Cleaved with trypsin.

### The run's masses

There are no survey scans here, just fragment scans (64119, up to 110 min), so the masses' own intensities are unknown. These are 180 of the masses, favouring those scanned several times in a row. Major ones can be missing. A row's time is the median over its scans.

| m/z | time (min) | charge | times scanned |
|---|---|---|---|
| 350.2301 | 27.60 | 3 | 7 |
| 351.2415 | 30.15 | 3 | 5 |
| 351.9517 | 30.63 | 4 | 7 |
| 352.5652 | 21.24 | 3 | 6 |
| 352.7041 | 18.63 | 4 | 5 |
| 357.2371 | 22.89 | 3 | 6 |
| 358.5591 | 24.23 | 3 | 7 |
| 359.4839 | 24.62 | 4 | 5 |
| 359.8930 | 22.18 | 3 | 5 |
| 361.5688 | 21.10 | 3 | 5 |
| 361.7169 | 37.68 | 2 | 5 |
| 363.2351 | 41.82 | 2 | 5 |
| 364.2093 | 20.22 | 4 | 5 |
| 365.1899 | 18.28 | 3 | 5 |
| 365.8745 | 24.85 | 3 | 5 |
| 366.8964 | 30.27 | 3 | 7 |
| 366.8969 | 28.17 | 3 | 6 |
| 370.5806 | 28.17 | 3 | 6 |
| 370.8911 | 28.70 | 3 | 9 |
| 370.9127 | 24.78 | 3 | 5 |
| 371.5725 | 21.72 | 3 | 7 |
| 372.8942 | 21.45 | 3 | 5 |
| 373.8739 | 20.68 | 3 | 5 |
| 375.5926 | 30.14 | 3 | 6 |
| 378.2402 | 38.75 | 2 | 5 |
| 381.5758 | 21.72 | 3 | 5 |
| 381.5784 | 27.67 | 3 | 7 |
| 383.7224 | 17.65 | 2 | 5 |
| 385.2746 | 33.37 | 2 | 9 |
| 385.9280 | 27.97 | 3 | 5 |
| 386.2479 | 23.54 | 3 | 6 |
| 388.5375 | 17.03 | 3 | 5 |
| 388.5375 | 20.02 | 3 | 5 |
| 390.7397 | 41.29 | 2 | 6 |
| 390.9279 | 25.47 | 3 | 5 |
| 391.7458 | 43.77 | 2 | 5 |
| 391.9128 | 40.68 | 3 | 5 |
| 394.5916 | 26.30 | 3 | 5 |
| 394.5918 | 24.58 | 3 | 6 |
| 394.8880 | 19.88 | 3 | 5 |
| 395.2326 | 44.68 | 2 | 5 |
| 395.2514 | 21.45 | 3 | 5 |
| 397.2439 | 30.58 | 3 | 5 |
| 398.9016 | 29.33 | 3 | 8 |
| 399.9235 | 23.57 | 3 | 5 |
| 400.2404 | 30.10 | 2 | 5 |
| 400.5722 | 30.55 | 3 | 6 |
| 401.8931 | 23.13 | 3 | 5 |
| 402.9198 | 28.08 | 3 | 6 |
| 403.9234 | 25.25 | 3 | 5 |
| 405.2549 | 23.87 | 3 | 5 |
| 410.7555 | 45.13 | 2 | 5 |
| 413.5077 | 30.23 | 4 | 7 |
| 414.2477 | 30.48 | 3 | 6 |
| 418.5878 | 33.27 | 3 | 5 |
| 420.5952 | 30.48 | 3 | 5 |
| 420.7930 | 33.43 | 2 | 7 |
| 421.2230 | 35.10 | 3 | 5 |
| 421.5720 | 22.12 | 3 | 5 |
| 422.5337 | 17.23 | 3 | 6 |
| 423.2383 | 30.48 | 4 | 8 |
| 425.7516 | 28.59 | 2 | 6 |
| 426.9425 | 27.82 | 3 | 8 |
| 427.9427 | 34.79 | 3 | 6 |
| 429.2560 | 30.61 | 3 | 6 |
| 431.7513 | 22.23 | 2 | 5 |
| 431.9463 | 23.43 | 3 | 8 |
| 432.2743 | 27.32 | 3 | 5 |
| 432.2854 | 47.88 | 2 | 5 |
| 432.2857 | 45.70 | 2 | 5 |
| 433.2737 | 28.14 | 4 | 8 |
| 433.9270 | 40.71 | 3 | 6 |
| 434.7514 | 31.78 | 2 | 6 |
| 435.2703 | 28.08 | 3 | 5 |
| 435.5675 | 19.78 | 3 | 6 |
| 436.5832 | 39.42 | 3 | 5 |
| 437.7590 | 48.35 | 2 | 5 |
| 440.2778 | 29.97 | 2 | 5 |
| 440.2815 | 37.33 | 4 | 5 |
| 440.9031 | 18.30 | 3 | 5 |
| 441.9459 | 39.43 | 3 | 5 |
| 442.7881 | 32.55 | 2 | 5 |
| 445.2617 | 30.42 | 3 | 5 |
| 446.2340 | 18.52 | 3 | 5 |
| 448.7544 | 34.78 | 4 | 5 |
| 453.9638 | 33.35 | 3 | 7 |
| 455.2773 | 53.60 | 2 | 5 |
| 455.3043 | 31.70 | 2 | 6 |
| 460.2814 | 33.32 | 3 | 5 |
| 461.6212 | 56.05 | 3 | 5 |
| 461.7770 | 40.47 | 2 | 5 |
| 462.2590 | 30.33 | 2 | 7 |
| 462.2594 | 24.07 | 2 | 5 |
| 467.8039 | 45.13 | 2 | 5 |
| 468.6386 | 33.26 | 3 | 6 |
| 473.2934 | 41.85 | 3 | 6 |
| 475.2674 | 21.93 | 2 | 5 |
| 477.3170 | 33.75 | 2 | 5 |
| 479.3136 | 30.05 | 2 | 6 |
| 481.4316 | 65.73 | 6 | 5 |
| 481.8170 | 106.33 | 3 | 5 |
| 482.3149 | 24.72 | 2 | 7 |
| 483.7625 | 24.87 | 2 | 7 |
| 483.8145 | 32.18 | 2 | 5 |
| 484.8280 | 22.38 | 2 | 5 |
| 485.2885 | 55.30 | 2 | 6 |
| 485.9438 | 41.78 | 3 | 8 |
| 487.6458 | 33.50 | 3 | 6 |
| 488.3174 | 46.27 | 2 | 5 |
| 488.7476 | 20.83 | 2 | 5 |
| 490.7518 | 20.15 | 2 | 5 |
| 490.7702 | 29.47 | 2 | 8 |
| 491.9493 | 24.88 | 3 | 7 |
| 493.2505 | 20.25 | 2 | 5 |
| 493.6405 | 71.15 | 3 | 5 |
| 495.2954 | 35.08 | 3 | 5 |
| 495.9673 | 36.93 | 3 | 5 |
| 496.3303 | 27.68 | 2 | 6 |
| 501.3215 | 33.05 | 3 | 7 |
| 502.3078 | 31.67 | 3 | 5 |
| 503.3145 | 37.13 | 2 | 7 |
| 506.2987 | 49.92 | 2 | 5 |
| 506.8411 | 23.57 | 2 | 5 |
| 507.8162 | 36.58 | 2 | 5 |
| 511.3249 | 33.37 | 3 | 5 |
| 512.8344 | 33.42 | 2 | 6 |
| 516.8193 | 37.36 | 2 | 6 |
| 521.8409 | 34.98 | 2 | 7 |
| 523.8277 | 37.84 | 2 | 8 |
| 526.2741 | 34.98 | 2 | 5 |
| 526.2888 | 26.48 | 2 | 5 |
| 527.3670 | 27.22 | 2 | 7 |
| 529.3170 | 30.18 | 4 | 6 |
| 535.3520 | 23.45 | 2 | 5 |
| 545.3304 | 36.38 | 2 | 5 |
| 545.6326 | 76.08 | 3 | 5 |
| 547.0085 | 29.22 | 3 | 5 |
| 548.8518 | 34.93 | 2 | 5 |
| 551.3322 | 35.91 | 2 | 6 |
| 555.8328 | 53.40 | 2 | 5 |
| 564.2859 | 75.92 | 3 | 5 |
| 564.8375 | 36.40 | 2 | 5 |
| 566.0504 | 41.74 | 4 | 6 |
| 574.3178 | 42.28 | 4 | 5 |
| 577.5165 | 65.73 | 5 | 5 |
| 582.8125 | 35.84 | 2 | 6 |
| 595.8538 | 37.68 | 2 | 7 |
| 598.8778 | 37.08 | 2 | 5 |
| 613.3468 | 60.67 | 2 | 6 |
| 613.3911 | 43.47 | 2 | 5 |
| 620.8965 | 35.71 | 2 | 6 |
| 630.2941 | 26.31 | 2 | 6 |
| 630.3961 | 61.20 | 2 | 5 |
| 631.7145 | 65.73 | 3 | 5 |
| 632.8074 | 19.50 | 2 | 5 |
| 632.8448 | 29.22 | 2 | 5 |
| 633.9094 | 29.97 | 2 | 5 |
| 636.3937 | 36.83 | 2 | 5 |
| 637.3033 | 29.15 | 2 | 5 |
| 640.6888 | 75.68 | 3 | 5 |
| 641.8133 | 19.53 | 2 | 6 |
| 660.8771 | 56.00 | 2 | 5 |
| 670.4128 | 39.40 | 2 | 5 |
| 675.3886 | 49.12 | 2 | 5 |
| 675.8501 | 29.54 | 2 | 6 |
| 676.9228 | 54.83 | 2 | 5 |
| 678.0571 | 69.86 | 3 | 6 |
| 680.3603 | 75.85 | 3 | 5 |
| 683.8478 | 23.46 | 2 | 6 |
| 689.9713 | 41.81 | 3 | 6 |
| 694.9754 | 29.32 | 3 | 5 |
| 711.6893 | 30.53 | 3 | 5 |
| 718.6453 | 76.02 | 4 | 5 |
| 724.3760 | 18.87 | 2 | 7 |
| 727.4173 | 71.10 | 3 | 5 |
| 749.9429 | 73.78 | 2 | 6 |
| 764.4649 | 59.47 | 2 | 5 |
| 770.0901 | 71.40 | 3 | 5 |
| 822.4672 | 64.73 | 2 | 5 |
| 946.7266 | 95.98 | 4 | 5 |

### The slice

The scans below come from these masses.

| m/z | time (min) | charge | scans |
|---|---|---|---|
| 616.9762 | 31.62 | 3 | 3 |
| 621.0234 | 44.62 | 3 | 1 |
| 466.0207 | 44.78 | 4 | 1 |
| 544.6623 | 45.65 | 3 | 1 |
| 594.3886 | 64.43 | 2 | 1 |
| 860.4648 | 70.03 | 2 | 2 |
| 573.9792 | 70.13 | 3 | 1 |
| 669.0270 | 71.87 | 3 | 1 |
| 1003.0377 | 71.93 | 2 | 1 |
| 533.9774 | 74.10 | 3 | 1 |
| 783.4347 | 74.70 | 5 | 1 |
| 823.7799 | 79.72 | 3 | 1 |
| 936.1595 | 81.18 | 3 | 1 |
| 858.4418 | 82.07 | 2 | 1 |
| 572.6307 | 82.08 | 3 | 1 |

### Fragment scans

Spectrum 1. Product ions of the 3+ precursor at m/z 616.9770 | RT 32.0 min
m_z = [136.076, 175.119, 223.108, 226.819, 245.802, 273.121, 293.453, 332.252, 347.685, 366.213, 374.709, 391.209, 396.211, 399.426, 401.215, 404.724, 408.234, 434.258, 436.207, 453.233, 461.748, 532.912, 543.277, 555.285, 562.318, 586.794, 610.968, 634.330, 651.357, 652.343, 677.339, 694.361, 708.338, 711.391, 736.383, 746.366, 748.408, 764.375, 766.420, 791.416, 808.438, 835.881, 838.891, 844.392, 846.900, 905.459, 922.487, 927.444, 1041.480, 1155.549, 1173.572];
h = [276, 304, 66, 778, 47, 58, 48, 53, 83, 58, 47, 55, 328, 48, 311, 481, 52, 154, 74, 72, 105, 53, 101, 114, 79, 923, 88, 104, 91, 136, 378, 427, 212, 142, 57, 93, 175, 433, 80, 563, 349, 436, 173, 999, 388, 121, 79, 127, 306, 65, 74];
Interpreted peaks:
- y1, 175.119
- y3, 401.215
- y6, 711.391
- y7, 808.438
- y7^2, 404.724
- y8, 922.487
- y8^2, 461.748
- y9^2, 543.277
- y10^2, 586.794
- y12^2, 708.338
- b1, 434.258
- b2, 562.318
- b3, 677.339
- b4, 764.375
- b5, 927.444
- b6, 1041.480
- y6-NH3, 694.361
- y6-NH3^2, 347.685
- y7-NH3, 791.416
- y7-NH3^2, 396.211
- y8-NH3, 905.459
- y8-NH3^2, 453.233
- y10-NH3, 1155.549
- b4-H2O, 746.366
- a4, 736.383
- precursor-H2O^3, 610.968
- internal PPGR, 408.234
- internal PPGRPE, 634.330
- imm(Y), 136.076
Best candidate: [TMTpro]-EQDSYNPPGRPER, almost certain

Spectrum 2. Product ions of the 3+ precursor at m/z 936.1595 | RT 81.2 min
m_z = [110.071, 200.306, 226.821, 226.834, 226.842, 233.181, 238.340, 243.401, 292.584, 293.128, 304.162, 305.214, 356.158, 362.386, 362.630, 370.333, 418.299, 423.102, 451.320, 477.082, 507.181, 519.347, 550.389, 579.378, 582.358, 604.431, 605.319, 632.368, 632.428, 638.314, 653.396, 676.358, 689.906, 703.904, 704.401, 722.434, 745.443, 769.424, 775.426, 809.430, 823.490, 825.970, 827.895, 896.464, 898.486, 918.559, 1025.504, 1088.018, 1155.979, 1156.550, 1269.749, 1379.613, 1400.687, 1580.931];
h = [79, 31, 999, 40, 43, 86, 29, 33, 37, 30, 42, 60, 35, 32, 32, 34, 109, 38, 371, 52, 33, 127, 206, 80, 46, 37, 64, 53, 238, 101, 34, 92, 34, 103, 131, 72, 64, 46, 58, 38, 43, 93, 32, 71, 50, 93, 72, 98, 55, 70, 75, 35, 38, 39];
Interpreted peaks:
- y1, 451.320
- y2, 579.378
- y4, 809.430
- y5, 896.464
- y6, 1025.504
- y7, 1156.550
- y9, 1400.687
- y17^2, 1088.018
- b1, 418.299
- b2, 519.347
- b3, 632.428
- b10, 1269.749
- b11^2, 703.904
- b12^2, 769.424
- b13^2, 825.970
- a3, 604.431
- imm(H), 110.071
- whole tag, 305.214
- b11^2 M+1, 704.401
Best candidate: [TMTpro]-LTLPPGATVDHMLMESDDQK[TMTpro], almost certain

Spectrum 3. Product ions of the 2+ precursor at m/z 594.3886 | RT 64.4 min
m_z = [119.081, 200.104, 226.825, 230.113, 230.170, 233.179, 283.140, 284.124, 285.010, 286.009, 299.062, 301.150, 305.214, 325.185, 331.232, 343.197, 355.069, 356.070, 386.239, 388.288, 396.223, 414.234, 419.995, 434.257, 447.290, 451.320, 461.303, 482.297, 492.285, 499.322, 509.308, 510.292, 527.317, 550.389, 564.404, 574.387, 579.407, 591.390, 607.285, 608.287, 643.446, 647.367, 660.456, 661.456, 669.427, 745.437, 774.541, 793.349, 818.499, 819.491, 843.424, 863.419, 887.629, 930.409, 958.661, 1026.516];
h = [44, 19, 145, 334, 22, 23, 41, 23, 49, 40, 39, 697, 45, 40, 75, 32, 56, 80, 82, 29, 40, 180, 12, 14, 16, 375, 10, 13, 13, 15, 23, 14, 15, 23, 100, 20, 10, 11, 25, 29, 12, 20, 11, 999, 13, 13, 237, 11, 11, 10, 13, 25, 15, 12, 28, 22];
Interpreted peaks:
- y1, 451.320
- y2, 564.404
- y3, 661.456
- y4, 774.541
- y5, 887.629
- y6, 958.661
- b2, 230.113
- b3, 301.150
- b4, 414.234
- b5, 527.317
- y3-H2O, 643.446
- b3-H2O, 283.140
- b3-NH3, 284.124
- b4-H2O, 396.223
- b5-H2O, 509.308
- b5-NH3, 510.292
- a4, 386.239
- a5, 499.322
- internal QA, 200.104
- whole tag, 305.214
Best candidate: TQAILPLK[TMTpro], almost certain

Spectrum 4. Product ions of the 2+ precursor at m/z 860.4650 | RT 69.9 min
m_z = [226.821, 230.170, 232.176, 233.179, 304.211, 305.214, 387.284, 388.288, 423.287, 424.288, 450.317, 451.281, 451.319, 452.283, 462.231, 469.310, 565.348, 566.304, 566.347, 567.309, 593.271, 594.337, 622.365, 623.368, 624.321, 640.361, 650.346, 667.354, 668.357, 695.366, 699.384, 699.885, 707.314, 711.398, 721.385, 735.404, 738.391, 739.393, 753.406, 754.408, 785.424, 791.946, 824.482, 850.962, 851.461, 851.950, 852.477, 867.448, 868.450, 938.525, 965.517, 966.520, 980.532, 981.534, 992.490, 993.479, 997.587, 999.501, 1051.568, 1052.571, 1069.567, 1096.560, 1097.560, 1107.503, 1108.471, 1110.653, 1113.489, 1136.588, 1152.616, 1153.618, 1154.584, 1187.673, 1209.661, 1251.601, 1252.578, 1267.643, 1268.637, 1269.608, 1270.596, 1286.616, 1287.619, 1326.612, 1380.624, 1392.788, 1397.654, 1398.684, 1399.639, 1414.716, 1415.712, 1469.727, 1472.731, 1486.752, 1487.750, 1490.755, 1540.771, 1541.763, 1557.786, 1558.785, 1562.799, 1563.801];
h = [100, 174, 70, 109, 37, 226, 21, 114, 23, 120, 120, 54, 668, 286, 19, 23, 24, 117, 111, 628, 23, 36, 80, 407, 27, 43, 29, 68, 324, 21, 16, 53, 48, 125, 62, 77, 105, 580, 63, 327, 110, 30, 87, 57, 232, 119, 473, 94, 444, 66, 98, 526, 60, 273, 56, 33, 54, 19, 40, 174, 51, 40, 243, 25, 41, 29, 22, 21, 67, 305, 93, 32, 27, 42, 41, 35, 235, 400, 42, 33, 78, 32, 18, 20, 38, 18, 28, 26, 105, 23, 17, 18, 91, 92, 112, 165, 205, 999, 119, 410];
Interpreted peaks:
- y1, 451.319
- y2, 566.347
- y3, 623.368
- y4, 754.408
- y5, 868.450
- y6, 981.534
- y7, 1052.571
- y8, 1153.618
- y9, 1268.637
- b1, 452.283
- b2, 567.309
- b3, 668.357
- b4, 739.393
- b5, 852.477
- b6, 966.520
- b7, 1097.560
- b8, 1154.584
- b9, 1269.608
- b3-H2O, 650.346
- b4-H2O, 721.385
- b9-H2O, 1251.601
- b9-NH3, 1252.578
- a1, 424.288
- a3, 640.361
- a4, 711.398
- a5, 824.482
- a6, 938.525
- a7, 1069.567
- precursor-H2O^2, 851.461
- precursor-NH3^2, 851.950
- whole tag, 305.214
Best candidate: [TMTpro]-FDTALNMGDK[TMTpro], almost certain

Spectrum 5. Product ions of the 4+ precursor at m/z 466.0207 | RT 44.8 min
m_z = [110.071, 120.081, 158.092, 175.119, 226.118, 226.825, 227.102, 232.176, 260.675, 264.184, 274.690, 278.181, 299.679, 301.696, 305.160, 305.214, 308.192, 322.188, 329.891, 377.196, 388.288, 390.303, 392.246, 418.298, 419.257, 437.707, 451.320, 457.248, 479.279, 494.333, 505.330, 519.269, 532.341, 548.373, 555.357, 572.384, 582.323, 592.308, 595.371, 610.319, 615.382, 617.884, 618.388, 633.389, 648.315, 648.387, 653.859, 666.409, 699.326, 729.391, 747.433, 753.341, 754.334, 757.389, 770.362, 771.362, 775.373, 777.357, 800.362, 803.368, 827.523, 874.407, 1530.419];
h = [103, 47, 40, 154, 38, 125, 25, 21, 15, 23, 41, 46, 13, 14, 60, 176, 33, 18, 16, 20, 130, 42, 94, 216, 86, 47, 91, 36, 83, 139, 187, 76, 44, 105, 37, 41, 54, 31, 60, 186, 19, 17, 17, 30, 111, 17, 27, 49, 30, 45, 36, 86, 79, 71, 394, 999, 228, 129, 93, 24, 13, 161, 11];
Interpreted peaks:
- y1, 175.119
- y3, 377.196
- y5, 519.269
- y6, 648.315
- y7, 777.357
- y8, 874.407
- y8^2, 437.707
- y9^2, 653.859
- b1, 418.298
- b2, 555.357
- b2^2, 278.181
- b3^2, 494.333
- b3^3, 329.891
- y1-NH3, 158.092
- a1, 390.303
- imm(H), 110.071
- whole tag, 305.214
Best candidate: [TMTpro]-LHK[TMTpro]PEEAAAMR, almost certain

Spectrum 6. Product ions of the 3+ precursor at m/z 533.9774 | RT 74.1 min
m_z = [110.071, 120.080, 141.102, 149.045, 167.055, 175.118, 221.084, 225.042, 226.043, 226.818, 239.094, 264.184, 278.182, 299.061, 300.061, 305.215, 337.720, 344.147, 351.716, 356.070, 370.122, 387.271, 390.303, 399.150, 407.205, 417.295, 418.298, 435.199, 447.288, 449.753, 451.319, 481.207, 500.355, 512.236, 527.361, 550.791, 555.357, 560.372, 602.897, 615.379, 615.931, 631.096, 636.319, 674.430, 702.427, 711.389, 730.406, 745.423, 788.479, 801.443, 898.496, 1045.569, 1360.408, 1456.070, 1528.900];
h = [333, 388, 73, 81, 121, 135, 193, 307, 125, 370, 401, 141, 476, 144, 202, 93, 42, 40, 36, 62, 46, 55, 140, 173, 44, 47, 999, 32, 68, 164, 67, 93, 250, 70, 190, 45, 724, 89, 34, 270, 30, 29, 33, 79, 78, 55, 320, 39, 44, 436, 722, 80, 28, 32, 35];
Interpreted peaks:
- y1, 175.118
- y3, 387.271
- y4, 500.355
- y5, 615.379
- y6, 730.406
- y7, 801.443
- y8, 898.496
- y8^2, 449.753
- y9, 1045.569
- b1, 418.298
- b2, 555.357
- b2^2, 278.182
- b3, 702.427
- b3^2, 351.716
- b7^2, 550.791
- a1, 390.303
- a2, 527.361
- a3, 674.430
- internal DDI, 344.147
- internal PADD, 399.150
- internal PADDI, 512.236
- imm(H), 110.071
- imm(F), 120.080
- whole tag, 305.215
Best candidate: [TMTpro]-LHFPADDIVIR, almost certain

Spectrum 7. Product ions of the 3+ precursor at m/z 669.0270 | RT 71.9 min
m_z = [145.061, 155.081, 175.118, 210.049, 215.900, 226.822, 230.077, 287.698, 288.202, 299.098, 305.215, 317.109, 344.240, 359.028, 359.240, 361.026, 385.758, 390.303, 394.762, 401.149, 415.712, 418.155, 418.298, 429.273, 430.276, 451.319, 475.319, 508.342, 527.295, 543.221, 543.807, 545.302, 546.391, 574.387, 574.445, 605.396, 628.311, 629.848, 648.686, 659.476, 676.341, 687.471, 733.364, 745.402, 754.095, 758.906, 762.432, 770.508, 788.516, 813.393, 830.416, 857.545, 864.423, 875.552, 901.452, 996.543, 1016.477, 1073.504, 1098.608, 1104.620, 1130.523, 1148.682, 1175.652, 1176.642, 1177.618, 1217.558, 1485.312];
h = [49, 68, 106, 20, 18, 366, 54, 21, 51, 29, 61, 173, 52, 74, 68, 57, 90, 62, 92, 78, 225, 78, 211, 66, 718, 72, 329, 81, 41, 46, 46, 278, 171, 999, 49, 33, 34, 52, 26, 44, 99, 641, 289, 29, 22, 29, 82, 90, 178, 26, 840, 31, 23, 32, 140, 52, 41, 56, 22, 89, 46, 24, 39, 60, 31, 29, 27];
Interpreted peaks:
- y1, 175.118
- y2, 288.202
- y3, 359.240
- y4, 430.276
- y5, 545.302
- y6, 676.341
- y7, 733.364
- y8, 830.416
- y8^2, 415.712
- y9, 901.452
- y10, 1016.477
- y11, 1073.504
- y12, 1130.523
- y13, 1217.558
- b1, 418.298
- b2, 475.319
- b3, 574.387
- b4, 687.471
- b5, 788.516
- b6, 875.552
- b9, 1104.620
- b10, 1175.652
- y8-NH3, 813.393
- b5-H2O, 770.508
- b6-H2O, 857.545
- a1, 390.303
- a3, 546.391
- a4, 659.476
- internal SG, 145.061
- internal PG, 155.081
- internal GGD, 230.077
- internal SGGD, 317.109
- internal PGMN[Deamidated], 401.149
- internal PGMN[Deamidated]AA, 543.221
- whole tag, 305.215
Best candidate: [TMTpro]-IGVLTSGGDAPGMN[Deamidated]AAIR, almost certain

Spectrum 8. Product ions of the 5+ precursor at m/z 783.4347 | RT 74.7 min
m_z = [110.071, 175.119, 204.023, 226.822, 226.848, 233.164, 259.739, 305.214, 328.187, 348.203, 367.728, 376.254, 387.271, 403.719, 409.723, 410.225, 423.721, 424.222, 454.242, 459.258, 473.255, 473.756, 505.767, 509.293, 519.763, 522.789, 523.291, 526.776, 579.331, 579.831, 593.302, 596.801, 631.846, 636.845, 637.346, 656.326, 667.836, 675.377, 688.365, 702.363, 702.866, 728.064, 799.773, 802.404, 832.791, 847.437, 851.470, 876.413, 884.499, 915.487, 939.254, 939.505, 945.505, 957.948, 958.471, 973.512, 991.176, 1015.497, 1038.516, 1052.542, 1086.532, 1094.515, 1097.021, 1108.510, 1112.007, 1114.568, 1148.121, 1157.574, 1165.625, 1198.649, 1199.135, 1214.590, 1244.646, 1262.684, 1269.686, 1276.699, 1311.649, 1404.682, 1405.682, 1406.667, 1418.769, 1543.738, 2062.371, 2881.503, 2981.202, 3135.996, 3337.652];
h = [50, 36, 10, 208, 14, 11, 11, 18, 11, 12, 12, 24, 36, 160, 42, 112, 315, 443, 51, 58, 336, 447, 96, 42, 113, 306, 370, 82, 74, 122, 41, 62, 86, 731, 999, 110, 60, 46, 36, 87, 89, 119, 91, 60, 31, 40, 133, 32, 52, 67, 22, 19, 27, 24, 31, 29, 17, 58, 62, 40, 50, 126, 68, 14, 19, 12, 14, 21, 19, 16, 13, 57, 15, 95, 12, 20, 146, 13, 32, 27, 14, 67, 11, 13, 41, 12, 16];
Interpreted peaks:
- y1, 175.119
- y3, 387.271
- y6, 688.365
- y7, 802.404
- y8, 915.487
- y9, 1052.542
- y9^2, 526.776
- y10, 1165.625
- y11, 1262.684
- y11^2, 631.846
- y13, 1418.769
- b14^3, 675.377
- b16^3, 728.064
- b17^2, 1148.121
- b18^2, 1198.649
- b20^2, 1276.699
- b20^3, 851.470
- b21^3, 884.499
- b2-H2O, 459.258
- b8-H2O^2, 522.789
- internal DVL, 328.187
- internal PLH, 348.203
- imm(H), 110.071
- whole tag, 305.214
- b8-H2O^2 M+1, 523.291
Best candidate: [TMTpro]-GDRVTGATK[TMTpro]PATMETGLTVGVPLHINEGDVLR, highly likely
Further peaks fit a co-eluting peptide: [TMTpro]-RETDTMPGAAGSSWYFLR/3 at m/z 783.72, with y7 958.471, y8 1015.497, b6 1038.516, y9 1086.532, y10 1157.574, y11 1214.590, y12 1311.649, y14 1543.738

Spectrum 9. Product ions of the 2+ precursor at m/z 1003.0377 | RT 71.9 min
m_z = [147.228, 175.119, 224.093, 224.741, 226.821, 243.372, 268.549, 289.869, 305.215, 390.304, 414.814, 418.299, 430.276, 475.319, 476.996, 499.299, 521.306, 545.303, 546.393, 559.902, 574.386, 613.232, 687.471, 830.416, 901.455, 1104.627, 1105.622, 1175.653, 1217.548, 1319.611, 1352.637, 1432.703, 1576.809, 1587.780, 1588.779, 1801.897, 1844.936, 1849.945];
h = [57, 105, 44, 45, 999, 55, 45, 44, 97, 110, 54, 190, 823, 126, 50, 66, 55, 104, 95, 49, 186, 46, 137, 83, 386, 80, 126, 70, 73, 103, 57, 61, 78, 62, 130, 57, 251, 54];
The same neutral mass as scan 7, at another charge and at about the same time. Shared peaks include that scan's b9, b10, y1, y4, y5, y8, y9 and y13.
Interpreted peaks:
- y1, 175.119
- y4, 430.276
- y5, 545.303
- y8, 830.416
- y9, 901.455
- y13, 1217.548
- y17, 1587.780
- b1, 418.299
- b2, 475.319
- b3, 574.386
- b4, 687.471
- b9, 1104.627
- b10, 1175.653
- a1, 390.304
- a3, 546.393
- whole tag, 305.215
Best candidate: [TMTpro]-IGVLTSGGDAPGMN[Deamidated]AAIR, almost certain

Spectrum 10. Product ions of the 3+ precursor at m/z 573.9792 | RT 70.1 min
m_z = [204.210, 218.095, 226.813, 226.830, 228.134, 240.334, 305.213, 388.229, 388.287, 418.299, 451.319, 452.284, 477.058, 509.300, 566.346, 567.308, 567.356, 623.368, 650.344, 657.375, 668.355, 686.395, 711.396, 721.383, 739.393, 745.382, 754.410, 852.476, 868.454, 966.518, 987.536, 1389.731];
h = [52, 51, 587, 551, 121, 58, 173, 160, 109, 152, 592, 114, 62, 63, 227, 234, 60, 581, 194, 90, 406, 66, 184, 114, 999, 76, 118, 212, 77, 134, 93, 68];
Same neutral mass as scan 4, in a different charge state and at about the same time. Recurring here: that scan's b4, b5, b6, y1, y2, y3, y4 and y5.
Interpreted peaks:
- y1, 451.319
- y2, 566.346
- y3, 623.368
- y4, 754.410
- y5, 868.454
- b1, 452.284
- b2, 567.308
- b3, 668.355
- b4, 739.393
- b5, 852.476
- b6, 966.518
- b3-H2O, 650.344
- b4-H2O, 721.383
- a4, 711.396
- internal LN, 228.134
- whole tag, 305.213
Best candidate: [TMTpro]-FDTALNMGDK[TMTpro], almost certain

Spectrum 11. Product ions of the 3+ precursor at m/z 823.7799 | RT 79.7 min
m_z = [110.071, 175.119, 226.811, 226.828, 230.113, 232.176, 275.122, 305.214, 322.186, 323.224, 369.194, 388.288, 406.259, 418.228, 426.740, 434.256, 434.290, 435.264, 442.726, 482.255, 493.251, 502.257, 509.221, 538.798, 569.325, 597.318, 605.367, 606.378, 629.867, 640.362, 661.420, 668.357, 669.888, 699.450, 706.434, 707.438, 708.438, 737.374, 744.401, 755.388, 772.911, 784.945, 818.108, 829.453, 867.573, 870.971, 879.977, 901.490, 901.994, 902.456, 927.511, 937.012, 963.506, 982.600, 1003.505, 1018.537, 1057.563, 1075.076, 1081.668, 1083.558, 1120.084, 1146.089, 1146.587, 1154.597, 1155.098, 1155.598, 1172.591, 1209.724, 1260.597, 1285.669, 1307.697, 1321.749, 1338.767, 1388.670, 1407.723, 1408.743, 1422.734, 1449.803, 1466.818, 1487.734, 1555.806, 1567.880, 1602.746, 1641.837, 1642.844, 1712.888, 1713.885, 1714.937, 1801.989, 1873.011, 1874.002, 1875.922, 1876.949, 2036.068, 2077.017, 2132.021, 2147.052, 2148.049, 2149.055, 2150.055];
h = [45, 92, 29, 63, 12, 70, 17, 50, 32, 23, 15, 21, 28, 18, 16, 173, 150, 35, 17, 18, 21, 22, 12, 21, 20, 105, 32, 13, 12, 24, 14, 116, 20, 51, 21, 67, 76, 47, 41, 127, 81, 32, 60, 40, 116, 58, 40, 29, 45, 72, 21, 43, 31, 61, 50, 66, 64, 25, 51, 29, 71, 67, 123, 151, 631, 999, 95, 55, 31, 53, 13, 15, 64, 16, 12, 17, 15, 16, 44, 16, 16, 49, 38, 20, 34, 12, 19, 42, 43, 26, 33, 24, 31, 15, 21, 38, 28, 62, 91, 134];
Interpreted peaks:
- y1, 175.119
- y2, 322.186
- y4, 867.573
- y4^2, 434.290
- y5, 982.600
- y6, 1081.668
- y7, 1209.724
- y7^2, 605.367
- y8, 1338.767
- y8^2, 669.888
- y9, 1466.818
- y10, 1567.880
- y11, 1714.937
- y12, 1801.989
- y12^2, 901.490
- y13, 1873.011
- y13^2, 937.012
- y14, 2036.068
- y14^2, 1018.537
- b1, 434.256
- b2, 597.318
- b3, 668.357
- b4, 755.388
- b5, 902.456
- b6, 1003.505
- b8, 1260.597
- b9, 1388.670
- b10, 1487.734
- b11, 1602.746
- y8-NH3, 1321.749
- y9-NH3, 1449.803
- b4-H2O, 737.374
- a1, 406.259
- a2, 569.325
- a3, 640.362
- precursor-NH3^3, 818.108
- internal DK[TMTpro]I, 661.420
- whole tag, 305.214
- y12^2 M+1, 901.994
- y13 M+1, 1874.002
Best candidate: [TMTpro]-EYASFTQEQVDK[TMTpro]IFR, almost certain

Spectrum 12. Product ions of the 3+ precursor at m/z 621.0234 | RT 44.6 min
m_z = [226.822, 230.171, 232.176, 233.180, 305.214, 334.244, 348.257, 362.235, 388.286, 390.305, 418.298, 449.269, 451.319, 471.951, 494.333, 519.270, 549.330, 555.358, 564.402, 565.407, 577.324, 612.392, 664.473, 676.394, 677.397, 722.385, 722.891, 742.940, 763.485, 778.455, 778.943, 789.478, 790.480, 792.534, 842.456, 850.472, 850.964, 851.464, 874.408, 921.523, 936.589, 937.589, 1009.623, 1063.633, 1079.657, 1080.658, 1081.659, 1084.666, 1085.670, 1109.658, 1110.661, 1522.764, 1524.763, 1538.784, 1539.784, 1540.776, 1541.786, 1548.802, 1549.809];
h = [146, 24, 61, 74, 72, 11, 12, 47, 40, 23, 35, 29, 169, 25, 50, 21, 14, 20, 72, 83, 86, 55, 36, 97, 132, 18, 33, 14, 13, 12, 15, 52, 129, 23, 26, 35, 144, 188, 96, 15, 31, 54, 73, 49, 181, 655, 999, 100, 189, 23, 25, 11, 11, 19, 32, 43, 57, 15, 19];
Same neutral mass as scan 5, at another charge and at about the same time. Shared peaks include scan 5's b1, b2, b3^2, y5 and y8.
Interpreted peaks:
- y5, 519.270
- y8, 874.408
- y10^2, 722.385
- b1, 418.298
- b2, 555.358
- b3^2, 494.333
- b8^2, 742.940
- b9^2, 778.455
- a1, 390.305
- whole tag, 305.214
Best candidate: [TMTpro]-LHK[TMTpro]PEEAAAMR, highly likely

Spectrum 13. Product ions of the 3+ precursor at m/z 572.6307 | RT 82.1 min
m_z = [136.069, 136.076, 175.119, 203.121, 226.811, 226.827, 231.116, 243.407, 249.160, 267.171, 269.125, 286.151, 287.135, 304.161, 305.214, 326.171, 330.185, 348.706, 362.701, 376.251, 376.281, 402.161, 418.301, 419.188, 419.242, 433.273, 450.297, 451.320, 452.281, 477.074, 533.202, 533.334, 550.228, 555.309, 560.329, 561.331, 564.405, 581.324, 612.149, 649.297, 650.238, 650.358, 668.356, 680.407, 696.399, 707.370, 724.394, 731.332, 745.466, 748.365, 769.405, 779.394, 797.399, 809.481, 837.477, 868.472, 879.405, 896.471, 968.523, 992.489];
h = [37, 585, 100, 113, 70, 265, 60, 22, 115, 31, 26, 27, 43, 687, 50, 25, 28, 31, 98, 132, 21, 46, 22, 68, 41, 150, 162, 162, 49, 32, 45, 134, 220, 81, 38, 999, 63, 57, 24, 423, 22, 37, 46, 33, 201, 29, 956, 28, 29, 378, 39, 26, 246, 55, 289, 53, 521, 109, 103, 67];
Interpreted peaks:
- y1, 175.119
- y2, 304.161
- y3, 419.188
- y4, 550.228
- y5, 649.297
- y6, 748.365
- y7, 879.405
- y8, 992.489
- b1, 376.251
- b2, 433.273
- b3, 561.331
- b4, 724.394
- b5, 837.477
- b6, 968.523
- y2-H2O, 286.151
- y2-NH3, 287.135
- y3-NH3, 402.161
- y4-NH3, 533.202
- y6-NH3, 731.332
- b4-NH3, 707.370
- a3, 533.334
- a4, 696.399
- a5, 809.481
- internal MV-CO, 203.121
- internal MV, 231.116
- internal MVV, 330.185
- imm(Y), 136.076
- whole tag, 305.214
Best candidate: [TMTpro]-AGQYLMVVMDER, almost certain

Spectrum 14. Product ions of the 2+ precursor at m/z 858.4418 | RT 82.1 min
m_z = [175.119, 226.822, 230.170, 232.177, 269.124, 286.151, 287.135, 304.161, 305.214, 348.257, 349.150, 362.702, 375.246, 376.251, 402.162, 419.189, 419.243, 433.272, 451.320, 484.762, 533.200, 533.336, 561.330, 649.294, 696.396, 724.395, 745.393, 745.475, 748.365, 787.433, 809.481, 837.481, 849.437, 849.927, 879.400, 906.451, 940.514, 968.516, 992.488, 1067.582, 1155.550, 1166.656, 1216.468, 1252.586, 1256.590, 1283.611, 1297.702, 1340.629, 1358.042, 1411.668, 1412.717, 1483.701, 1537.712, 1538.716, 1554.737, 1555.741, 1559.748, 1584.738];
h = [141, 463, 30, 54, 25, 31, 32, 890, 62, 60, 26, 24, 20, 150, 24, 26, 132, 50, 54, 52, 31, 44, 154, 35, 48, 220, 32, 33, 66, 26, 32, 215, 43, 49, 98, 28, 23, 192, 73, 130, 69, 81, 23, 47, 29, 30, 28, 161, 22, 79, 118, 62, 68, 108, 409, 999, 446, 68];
Same neutral mass as scan 13, in a different charge state and at about the same time. The peaks in common include that scan's b6, y1, y2, y3, y5, y6, y7 and y8.
Interpreted peaks:
- y1, 175.119
- y2, 304.161
- y3, 419.189
- y5, 649.294
- y6, 748.365
- y7, 879.400
- y8, 992.488
- y9, 1155.550
- y10, 1283.611
- y11, 1340.629
- b1, 376.251
- b2, 433.272
- b3, 561.330
- b4, 724.395
- b5, 837.481
- b6, 968.516
- b7, 1067.582
- b8, 1166.656
- b9, 1297.702
- b10, 1412.717
- y2-H2O, 286.151
- y2-NH3, 287.135
- y3-NH3, 402.162
- y4-NH3, 533.200
- a1, 348.257
- a3, 533.336
- a4, 696.396
- a5, 809.481
- precursor-H2O^2, 849.437
- precursor-NH3^2, 849.927
- internal GQY, 349.150
- whole tag, 305.214
Best candidate: [TMTpro]-AGQYLMVVMDER, almost certain

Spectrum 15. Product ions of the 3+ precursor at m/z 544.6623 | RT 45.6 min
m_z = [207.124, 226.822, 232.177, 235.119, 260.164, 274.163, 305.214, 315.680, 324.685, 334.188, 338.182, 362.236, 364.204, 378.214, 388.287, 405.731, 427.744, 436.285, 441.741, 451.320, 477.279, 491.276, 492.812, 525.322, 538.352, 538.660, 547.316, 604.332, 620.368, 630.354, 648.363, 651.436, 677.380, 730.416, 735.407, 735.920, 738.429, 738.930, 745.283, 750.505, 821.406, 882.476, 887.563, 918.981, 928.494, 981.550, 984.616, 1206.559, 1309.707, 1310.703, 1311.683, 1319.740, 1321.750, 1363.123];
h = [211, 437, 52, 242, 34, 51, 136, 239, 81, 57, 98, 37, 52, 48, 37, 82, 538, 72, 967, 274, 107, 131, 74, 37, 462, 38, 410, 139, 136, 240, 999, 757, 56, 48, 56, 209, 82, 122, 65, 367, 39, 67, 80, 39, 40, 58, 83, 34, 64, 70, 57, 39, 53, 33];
Interpreted peaks:
- y1, 451.320
- y2, 538.352
- y3, 651.436
- y4, 750.505
- y5, 887.563
- y6, 984.616
- y6^2, 492.812
- b1, 362.236
- b3, 547.316
- b4, 648.363
- b6, 882.476
- b6^2, 441.741
- b7, 981.550
- b7^2, 491.276
- b4-H2O, 630.354
- a4, 620.368
- precursor-H2O^3, 538.660
- internal PH-CO, 207.124
- internal PH, 235.119
- internal PHV, 334.188
- whole tag, 305.214
Best candidate: [TMTpro]-GGQTPHVLSK[TMTpro], almost certain

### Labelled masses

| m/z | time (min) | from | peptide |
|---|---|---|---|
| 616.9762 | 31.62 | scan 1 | [TMTpro]-EQDSYNPPGRPER |
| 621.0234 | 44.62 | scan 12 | [TMTpro]-LHK[TMTpro]PEEAAAMR |
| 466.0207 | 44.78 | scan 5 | [TMTpro]-LHK[TMTpro]PEEAAAMR |
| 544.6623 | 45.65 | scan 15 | [TMTpro]-GGQTPHVLSK[TMTpro] |
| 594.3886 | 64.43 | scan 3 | TQAILPLK[TMTpro] |
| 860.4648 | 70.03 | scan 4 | [TMTpro]-FDTALNMGDK[TMTpro] |
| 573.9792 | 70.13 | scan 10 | [TMTpro]-FDTALNMGDK[TMTpro] |
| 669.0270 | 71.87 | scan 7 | [TMTpro]-IGVLTSGGDAPGMN[Deamidated]AAIR |
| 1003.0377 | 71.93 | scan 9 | [TMTpro]-IGVLTSGGDAPGMN[Deamidated]AAIR |
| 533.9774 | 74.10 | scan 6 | [TMTpro]-LHFPADDIVIR |
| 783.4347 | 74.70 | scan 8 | [TMTpro]-GDRVTGATK[TMTpro]PATMETGLTVGVPLHINEGDVLR |
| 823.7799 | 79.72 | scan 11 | [TMTpro]-EYASFTQEQVDK[TMTpro]IFR |
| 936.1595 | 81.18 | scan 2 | [TMTpro]-LTLPPGATVDHMLMESDDQK[TMTpro] |
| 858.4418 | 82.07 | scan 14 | [TMTpro]-AGQYLMVVMDER |
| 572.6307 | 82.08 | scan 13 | [TMTpro]-AGQYLMVVMDER |